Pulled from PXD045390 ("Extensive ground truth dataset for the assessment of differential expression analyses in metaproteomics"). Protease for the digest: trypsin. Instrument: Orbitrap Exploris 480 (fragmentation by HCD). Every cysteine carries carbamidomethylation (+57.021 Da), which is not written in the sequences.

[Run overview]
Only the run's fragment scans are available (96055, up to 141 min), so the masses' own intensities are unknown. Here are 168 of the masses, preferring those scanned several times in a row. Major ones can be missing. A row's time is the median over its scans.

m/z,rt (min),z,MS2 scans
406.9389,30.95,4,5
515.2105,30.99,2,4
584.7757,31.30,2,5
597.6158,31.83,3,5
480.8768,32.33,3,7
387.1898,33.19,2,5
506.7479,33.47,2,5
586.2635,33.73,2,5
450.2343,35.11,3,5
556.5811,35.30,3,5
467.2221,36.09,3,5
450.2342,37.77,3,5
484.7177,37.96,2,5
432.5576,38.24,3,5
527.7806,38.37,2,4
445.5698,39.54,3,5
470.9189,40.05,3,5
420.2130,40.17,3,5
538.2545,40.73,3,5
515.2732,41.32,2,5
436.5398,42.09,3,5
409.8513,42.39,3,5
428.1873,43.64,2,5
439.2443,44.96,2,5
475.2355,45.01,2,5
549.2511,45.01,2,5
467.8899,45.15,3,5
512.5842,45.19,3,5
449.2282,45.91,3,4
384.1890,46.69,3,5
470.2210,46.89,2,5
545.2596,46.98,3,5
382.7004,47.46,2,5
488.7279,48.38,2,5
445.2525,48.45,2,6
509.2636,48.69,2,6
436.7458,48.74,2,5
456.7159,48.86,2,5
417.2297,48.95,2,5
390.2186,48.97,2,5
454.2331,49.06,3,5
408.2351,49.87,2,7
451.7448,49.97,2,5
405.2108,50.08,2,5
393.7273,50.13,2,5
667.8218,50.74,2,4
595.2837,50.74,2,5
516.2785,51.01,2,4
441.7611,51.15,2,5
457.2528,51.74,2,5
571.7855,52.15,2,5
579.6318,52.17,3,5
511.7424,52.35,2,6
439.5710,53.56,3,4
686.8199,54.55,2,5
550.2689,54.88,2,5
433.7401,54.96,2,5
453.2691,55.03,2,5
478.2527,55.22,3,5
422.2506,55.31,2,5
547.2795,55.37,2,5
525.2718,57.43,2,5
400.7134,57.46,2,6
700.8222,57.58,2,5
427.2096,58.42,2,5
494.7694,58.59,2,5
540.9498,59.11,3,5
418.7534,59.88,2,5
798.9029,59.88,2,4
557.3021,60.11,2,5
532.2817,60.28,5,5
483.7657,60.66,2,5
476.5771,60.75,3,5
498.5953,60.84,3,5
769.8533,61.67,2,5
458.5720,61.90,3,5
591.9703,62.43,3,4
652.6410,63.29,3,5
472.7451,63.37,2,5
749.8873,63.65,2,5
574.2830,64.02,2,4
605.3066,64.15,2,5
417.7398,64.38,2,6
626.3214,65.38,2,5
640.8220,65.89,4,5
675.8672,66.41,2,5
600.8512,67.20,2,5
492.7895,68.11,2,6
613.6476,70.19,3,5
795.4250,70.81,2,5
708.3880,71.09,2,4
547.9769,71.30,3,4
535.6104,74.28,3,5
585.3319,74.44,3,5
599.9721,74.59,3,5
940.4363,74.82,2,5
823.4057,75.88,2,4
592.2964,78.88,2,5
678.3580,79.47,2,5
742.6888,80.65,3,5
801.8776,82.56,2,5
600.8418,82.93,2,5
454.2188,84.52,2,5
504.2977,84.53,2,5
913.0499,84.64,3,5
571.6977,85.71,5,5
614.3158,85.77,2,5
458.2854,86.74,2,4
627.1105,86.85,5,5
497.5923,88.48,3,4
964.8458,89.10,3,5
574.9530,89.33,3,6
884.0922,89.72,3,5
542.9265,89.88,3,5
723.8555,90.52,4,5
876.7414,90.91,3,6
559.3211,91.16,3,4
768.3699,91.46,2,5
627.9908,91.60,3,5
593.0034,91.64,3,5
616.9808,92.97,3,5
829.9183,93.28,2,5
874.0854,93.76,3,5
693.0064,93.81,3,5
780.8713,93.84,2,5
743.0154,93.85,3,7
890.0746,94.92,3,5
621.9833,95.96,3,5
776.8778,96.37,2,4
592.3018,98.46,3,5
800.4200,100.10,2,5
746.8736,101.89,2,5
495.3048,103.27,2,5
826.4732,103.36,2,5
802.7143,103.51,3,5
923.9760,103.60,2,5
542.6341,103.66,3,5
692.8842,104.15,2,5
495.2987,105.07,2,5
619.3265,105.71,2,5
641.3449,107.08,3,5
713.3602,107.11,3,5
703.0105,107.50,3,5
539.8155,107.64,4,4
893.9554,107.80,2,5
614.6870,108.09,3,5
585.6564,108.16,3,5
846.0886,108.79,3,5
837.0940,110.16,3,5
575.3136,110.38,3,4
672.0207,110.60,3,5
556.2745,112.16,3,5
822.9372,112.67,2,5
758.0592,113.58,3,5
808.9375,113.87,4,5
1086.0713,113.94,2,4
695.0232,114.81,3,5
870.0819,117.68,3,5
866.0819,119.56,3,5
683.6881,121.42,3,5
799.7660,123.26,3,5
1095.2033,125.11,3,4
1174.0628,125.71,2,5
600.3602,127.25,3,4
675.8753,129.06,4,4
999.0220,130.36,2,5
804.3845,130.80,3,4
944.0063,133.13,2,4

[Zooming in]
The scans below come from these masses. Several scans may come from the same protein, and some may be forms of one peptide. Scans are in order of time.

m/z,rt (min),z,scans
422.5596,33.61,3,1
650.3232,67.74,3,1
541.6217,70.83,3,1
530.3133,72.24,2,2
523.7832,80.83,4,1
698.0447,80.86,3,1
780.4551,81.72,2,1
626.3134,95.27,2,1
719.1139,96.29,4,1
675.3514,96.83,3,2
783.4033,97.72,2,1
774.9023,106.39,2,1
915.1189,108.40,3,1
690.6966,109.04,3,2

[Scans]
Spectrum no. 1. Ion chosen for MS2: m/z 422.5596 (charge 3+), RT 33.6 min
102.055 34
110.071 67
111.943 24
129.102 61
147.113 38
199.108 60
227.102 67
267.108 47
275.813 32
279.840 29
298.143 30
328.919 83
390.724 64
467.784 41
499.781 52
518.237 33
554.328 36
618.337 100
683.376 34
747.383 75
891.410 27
Best candidate: unassigned

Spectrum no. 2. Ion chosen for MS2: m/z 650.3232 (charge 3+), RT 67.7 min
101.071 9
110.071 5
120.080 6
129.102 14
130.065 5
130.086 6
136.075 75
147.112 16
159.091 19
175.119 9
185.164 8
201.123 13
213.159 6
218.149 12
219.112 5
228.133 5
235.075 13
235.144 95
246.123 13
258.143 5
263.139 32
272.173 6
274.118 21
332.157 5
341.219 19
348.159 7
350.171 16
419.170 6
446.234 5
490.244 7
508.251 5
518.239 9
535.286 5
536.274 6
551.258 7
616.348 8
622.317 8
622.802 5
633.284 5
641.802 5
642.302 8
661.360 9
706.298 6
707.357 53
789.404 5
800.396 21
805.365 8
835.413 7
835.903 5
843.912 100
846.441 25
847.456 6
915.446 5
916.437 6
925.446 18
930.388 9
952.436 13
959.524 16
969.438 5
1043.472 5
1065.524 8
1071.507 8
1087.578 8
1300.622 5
Best candidate: VYSWIGGDRPSDVANNAK
Match probability: 0.99
Protein: Epimerase (RL4233, Q1MBG1, Rhizobium johnstonii)
Peak assignments:
ion	m/z
y1-H2O	129.102
y1-NH3	130.086
Imm-Y	136.075
y1	147.112
Imm-W	159.091
y2-NH3	201.123
y2	218.149
int IGG	228.133
a2	235.144
int SW-CO	246.123
b2	263.139
int SW	274.118
b3-H2O	332.157
b3	350.171
y4	446.234
b4-H2O	518.239
y10++	536.274
y13-NH3++	642.302
y14++	707.357
y15++	800.396
y16++	843.912
y9	915.446
y17-H2O++	916.437
y17++	925.446
y13	1300.622

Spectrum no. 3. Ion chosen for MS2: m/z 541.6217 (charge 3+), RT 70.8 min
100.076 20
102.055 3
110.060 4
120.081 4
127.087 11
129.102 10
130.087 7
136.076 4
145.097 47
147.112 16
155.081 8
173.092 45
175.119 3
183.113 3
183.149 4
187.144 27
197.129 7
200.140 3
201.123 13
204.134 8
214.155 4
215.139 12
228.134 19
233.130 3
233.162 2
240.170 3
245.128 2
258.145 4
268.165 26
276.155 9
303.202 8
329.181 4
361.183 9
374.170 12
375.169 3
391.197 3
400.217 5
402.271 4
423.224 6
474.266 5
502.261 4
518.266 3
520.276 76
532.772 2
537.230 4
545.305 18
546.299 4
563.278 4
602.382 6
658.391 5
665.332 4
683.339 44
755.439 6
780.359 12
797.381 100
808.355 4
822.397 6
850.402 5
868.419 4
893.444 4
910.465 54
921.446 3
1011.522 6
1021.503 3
Best candidate: DIVNHTSTPIALGER
Match probability: 0.90
Protein: Epimerase (RL4233, Q1MBG1, Rhizobium johnstonii)
Peak assignments:
ion	m/z
Imm-E	102.055
y1	175.119
a2	201.123
y3	361.183
y4	474.266
y5	545.305
y6	658.391
y7	755.439
b8-H2O	850.402
b8	868.419
Likely also present: ATINYPFEK, 2+, precursor 541.78. Ions: y1 147.112, b2 173.092, y2 276.155, b4 400.217, y3 423.224, y4 520.276, y5 683.339, y6 797.381, y7 910.465, y8 1011.522

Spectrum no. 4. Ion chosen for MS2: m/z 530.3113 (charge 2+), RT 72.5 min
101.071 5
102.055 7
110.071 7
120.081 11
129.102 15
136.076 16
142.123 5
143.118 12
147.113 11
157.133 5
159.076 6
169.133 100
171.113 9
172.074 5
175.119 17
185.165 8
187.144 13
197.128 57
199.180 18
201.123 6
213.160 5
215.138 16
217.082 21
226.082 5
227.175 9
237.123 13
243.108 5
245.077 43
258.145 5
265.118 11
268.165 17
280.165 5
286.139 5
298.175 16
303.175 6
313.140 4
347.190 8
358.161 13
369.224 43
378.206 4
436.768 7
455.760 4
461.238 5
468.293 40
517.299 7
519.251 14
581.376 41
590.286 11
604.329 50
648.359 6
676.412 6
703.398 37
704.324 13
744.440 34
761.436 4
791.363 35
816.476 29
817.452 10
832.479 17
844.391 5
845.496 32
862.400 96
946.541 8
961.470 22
Best candidate: LTTYIVPPR
Match probability: 0.99
Protein: Epimerase (RL4233, Q1MBG1, Rhizobium johnstonii)
Peak assignments:
ion	m/z
Imm-Y	136.076
y1	175.119
a2	187.144
b2-H2O	197.128
b2	215.138
b3-H2O	298.175
y3	369.224
b4-H2O	461.238
y4	468.293
y5	581.376
y6	744.440
y7	845.496
y8	946.541

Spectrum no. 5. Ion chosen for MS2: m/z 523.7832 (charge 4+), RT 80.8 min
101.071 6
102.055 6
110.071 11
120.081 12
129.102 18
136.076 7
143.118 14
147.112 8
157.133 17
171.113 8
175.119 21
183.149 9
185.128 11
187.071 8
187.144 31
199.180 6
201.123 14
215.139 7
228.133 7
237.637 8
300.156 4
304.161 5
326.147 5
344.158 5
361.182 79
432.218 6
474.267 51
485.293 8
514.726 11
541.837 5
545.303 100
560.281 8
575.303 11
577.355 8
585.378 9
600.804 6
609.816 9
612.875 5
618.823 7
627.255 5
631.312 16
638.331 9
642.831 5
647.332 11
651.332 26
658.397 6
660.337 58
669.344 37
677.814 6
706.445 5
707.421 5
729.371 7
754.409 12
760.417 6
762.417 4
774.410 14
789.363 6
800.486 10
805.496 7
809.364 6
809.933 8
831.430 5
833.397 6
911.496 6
Compared with scan 3, the neutral mass is about 469.26 Da heavier. Recurring here: scan 3's y1, y3, y4 and y5.
Best candidate: EALRDIVNHTSTPIALGER
Match probability: 0.99
Protein: Epimerase (RL4233, Q1MBG1, Rhizobium johnstonii)
Peak assignments:
ion	m/z
a1	102.055
Imm-H	110.071
int LG-CO	143.118
int AL-CO	157.133
int LG	171.113
y1	175.119
int AL	185.128
int GE	187.071
y4++	237.637
int LGE	300.156
y2	304.161
int HTS	326.147
y3-NH3	344.158
y3	361.182
y4	474.267
y5	545.303
b10++	575.303
b11-H2O++	609.816
b11++	618.823
b12-H2O++	660.337
b12++	669.344
y14++	754.409
b14++	774.410
b15++	809.933
b8	911.496

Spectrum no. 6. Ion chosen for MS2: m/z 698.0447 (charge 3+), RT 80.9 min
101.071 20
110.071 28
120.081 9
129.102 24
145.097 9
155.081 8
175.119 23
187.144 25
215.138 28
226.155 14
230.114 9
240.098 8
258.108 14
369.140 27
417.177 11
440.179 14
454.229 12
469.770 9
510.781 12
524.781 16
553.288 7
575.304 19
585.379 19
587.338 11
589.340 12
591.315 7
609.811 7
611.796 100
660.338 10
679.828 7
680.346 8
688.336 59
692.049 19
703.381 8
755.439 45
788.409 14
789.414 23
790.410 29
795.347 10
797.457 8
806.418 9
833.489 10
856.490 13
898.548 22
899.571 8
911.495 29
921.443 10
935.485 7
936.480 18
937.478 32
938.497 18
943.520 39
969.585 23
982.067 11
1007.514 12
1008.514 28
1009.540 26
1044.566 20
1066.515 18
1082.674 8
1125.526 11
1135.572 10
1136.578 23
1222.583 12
Same neutral mass as scan 5, in a different charge state and at about the same time. The peaks in common include scan 5's b8, b10++ and y1.
Best candidate: EALRDIVNHTSTPIALGER
Match probability: 0.90
Protein: Epimerase (RL4233, Q1MBG1, Rhizobium johnstonii)
Peak assignments:
ion	m/z
Imm-H	110.071
y1	175.119
b9++	524.781
b10++	575.304
y11++	591.315
b11-H2O++	609.811
b12-H2O++	660.338
y7	755.439
b7	797.457
y8	856.490
b8	911.495
y9	943.520
y10	1044.566

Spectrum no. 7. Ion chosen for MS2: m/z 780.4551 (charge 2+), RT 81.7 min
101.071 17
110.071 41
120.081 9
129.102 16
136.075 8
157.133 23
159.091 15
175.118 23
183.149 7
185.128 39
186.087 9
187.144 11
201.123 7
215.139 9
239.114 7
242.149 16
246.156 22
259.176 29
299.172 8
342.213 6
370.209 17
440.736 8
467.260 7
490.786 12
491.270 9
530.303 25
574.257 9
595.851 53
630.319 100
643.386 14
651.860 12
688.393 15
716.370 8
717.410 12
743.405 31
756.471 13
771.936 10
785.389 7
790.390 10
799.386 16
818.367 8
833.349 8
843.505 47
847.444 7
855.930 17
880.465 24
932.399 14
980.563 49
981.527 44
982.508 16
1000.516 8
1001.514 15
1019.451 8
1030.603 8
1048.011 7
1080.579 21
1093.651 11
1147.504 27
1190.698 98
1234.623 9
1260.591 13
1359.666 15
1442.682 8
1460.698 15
Best candidate: ALGQPIHSLLGGQLR
Match probability: 0.99
Protein: Epimerase (RL4233, Q1MBG1, Rhizobium johnstonii)
Peak assignments:
ion	m/z
Imm-Q	101.071
Imm-H	110.071
a2	157.133
y1	175.118
b2	185.128
int GQ	186.087
int SL	201.123
b3	242.149
int LGQ	299.172
a4	342.213
b4	370.209
b5	467.260
y9++	490.786
y5	530.303
y11++	595.851
y6	643.386
y13++	688.393
b7	717.410
y7	756.471
prec-NH3++	771.936
y8	843.505
y9	980.563
b10	1030.603
y10	1093.651
y11	1190.698

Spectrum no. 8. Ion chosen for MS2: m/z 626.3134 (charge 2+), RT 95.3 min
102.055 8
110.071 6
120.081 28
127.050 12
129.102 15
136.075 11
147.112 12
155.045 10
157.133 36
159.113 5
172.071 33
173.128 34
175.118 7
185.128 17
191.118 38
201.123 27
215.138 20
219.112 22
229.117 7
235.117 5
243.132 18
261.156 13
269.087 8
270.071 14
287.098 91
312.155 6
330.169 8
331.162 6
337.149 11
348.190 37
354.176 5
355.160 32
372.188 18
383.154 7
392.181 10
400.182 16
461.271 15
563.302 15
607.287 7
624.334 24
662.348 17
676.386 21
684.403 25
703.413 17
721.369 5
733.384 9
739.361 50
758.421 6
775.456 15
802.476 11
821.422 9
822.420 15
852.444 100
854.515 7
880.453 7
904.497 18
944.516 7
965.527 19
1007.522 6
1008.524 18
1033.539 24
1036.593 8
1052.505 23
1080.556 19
Best candidate: GNDILDYISNK
Match probability: 0.99
Protein: Epimerase (RL4233, Q1MBG1, Rhizobium johnstonii)
Peak assignments:
ion	m/z
y1-H2O	129.102
Imm-Y	136.075
y1	147.112
b2-NH3	155.045
b2	172.071
int IS-CO	173.128
int IS	201.123
int DI	229.117
y2	261.156
b3-H2O	269.087
b3-NH3	270.071
b3	287.098
y3-NH3	331.162
y3	348.190
a4	372.188
b4-NH3	383.154
int LDY	392.181
b4	400.182
y4	461.271
y5	624.334
y6	739.361
y7	852.444
y8	965.527
y9	1080.556
Likely also present: AFEEVISSLEK, 2+, precursor 626.33. Ions: b2 219.112, y5 563.302, y6 676.386, y7 775.456, y8 904.497, y9 1033.539

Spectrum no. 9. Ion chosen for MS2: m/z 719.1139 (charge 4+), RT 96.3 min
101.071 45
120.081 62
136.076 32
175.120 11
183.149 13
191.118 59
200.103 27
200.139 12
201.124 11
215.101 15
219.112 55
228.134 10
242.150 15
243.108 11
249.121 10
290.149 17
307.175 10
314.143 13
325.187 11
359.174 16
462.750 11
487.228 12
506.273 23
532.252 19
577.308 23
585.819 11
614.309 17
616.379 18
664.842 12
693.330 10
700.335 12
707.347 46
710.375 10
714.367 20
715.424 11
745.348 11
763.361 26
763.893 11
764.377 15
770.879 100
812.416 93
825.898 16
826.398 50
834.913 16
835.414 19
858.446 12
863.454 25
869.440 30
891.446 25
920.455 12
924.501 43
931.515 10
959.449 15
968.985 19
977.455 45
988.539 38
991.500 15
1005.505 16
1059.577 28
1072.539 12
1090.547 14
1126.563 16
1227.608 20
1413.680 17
Best candidate: QVLSDGYVDIIQPDLSHAGGITECRK isolated at M+2
Match probability: 0.90
Protein: Epimerase (RL4233, Q1MBG1, Rhizobium johnstonii)
Peak assignments:
ion	m/z
a1	101.071
Imm-Y	136.076
a2	200.139
b2	228.134
y12++	664.842
y5	693.330
prec-NH3++++	714.367
b7-H2O	745.348
b7	763.361
y14++	770.879
y15-H2O++	825.898
y15-NH3++	826.398
y15++	834.913
y15++ isotope	835.414
y7	863.454
y16++	891.446
y8	920.455
b9-H2O	959.449
b9	977.455
y9	991.500
y18++	1005.505
b10-H2O	1072.539
b10	1090.547

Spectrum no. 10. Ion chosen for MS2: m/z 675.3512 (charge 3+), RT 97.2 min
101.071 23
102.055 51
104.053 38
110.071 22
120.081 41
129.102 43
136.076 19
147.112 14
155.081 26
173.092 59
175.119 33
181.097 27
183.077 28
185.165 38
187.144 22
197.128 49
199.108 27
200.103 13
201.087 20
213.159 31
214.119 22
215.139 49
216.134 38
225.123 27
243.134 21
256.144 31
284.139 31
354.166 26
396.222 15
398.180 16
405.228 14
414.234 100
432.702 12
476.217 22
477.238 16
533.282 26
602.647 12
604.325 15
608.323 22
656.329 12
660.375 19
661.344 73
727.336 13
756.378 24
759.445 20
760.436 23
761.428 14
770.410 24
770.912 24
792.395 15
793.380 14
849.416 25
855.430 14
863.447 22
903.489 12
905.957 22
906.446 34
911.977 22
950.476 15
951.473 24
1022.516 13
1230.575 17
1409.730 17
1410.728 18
Best candidate: unknown

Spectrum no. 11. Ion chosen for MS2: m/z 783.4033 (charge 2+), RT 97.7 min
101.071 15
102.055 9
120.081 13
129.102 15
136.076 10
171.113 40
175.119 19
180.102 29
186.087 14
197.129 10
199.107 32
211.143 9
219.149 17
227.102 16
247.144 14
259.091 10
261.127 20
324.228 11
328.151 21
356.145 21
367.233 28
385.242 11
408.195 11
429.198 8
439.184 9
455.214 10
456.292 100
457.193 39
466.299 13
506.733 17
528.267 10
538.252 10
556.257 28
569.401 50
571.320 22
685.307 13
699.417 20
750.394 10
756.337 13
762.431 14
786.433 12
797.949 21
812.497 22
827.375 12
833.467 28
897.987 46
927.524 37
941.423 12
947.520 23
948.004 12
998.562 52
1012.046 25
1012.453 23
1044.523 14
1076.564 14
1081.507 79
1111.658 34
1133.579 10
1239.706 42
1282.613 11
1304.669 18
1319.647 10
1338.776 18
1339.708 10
Best candidate: LM[+15.9949]FIEEPVLSENK isolated at M+1
Match probability: 0.60
Protein: Epimerase (RL4233, Q1MBG1, Rhizobium johnstonii), if the peptide is right
Peak assignments:
ion	m/z
Imm-E	102.055
Imm-F	120.081
y1-H2O	129.102
b2-CH4SO	197.129
b2	261.127
b3	408.195
y7	786.433
y9	1044.523

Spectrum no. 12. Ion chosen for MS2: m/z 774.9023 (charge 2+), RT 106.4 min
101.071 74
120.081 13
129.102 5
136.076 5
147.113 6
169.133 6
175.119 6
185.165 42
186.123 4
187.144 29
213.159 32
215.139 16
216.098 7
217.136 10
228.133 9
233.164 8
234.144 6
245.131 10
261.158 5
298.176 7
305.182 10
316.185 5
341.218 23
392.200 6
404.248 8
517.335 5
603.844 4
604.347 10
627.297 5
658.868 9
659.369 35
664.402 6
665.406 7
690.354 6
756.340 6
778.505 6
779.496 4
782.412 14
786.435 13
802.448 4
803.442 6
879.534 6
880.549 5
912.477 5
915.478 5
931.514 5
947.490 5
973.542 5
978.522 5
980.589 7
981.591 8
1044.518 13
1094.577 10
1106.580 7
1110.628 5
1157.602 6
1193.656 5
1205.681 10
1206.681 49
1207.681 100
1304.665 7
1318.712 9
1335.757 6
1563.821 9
Best candidate: LMFIEEPVLSENK
Match probability: 0.90
Protein: Epimerase (RL4233, Q1MBG1, Rhizobium johnstonii)
Peak assignments:
ion	m/z
Imm-F	120.081
y1-H2O	129.102
y1	147.113
a2	217.136
b2	245.131
y2	261.158
b3	392.200
y7	786.435
y8	915.478
y9	1044.518
y10	1157.602
y11	1304.665
Likely also present: LVQPETTLFIVASK, 2+, precursor 773.45. Ions: b2 213.159, y2 234.144, y3 305.182, b3 341.218, y4 404.248, y5 517.335, y6 664.402, y11 1205.681

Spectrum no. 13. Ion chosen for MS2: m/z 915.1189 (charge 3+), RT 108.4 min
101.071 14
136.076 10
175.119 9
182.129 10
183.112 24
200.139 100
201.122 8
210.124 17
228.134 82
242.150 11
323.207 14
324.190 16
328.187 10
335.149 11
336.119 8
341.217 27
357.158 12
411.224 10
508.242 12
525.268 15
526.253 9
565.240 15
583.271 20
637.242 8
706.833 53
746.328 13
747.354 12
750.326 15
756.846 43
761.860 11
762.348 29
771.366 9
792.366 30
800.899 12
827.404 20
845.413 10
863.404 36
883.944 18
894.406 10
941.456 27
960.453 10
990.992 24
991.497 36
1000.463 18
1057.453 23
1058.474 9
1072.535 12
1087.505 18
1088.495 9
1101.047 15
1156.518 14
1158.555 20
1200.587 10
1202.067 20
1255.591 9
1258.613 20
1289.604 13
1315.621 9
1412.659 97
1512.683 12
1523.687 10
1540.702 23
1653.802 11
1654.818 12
Best candidate: QVLSDGYVDIIQPDLSHAGGITECR
Match probability: 0.99
Protein: Epimerase (RL4233, Q1MBG1, Rhizobium johnstonii)
Peak assignments:
ion	m/z
a1	101.071
Imm-Y	136.076
y1	175.119
int LS-H2O	183.112
a2	200.139
int LS	201.122
b2-H2O	210.124
b2	228.134
int IQ	242.150
b3-H2O	323.207
b3-NH3	324.190
int VDI	328.187
y2	335.149
int DGY	336.119
b3	341.217
b4-NH3	411.224
b5-H2O	525.268
b5-NH3	526.253
y4	565.240
b6-NH3	583.271
y13++	706.833
b7-NH3	746.328
y14-H2O++	761.860
y14-NH3++	762.348
y7	792.366
y15++	827.404
b8-NH3	845.413
y8	863.404
y16++	883.944
y17++	941.456
y18++	990.992
y18++ isotope	991.497
y9	1000.463
y19++	1072.535
y10	1087.505
y20++	1101.047
y21++	1158.555
y11	1200.587
y22++	1202.067
y23++	1258.613
y12	1315.621
y13	1412.659
y14-NH3	1523.687
y14	1540.702
y15	1653.802
y15 isotope	1654.818

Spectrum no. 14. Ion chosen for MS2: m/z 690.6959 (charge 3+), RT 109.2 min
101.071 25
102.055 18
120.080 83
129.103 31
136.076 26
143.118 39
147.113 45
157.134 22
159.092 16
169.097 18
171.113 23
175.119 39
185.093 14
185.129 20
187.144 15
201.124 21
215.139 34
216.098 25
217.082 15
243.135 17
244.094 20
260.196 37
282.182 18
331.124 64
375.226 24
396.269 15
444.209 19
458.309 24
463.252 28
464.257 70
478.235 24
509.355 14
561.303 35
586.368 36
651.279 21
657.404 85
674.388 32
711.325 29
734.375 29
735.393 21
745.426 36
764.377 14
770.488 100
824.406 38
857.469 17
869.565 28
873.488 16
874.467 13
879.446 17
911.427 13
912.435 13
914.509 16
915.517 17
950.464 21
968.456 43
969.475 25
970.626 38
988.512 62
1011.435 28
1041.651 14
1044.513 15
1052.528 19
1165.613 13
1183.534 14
Best candidate: GGAVHMSAISGIDQALWDIK isolated at M+1
Match probability: 0.90
Protein: Epimerase (RL4233, Q1MBG1, Rhizobium johnstonii)
Peak assignments:
ion	m/z
Imm-Q	101.071
y1-H2O	129.103
y1	147.113
Imm-W	159.092
y2	260.196
y3	375.226
y4	561.303
y5	674.388
b8	711.325
y6	745.426
b9	824.406
y7	873.488
b10	911.427
b10 isotope	912.435
b11-H2O	950.464
b11	968.456
y8	988.512

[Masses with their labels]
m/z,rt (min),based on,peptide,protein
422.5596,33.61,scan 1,unassigned,-
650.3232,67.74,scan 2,VYSWIGGDRPSDVANNAK,Epimerase (Q1MBG1)
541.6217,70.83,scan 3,DIVNHTSTPIALGER,Epimerase (Q1MBG1)
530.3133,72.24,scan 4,LTTYIVPPR,Epimerase (Q1MBG1)
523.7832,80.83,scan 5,EALRDIVNHTSTPIALGER,Epimerase (Q1MBG1)
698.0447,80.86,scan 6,EALRDIVNHTSTPIALGER,Epimerase (Q1MBG1)
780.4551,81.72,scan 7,ALGQPIHSLLGGQLR,Epimerase (Q1MBG1)
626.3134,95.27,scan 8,GNDILDYISNK,Epimerase (Q1MBG1)
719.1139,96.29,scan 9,QVLSDGYVDIIQPDLSHAGGITECRK isolated at M+2,Epimerase (Q1MBG1)
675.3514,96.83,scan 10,unassigned,-
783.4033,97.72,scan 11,LM[+15.9949]FIEEPVLSENK isolated at M+1 (uncertain),"Epimerase (Q1MBG1), if the peptide is right"
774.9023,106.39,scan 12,LMFIEEPVLSENK,Epimerase (Q1MBG1)
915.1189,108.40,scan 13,QVLSDGYVDIIQPDLSHAGGITECR,Epimerase (Q1MBG1)
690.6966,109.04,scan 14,GGAVHMSAISGIDQALWDIK isolated at M+1,Epimerase (Q1MBG1)

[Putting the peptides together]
- Scans 2, 3, 4, 5, 6, 7, 8, 9, 12, 13 and 14: 10 peptides of Epimerase (RL4233, Q1MBG1, Rhizobium johnstonii). These scans cover residues 6-14, 75-94, 97-111, 116-133, 205-236, 245-270 and 320-330 of its 382 residues. Scan 11 may belong here too.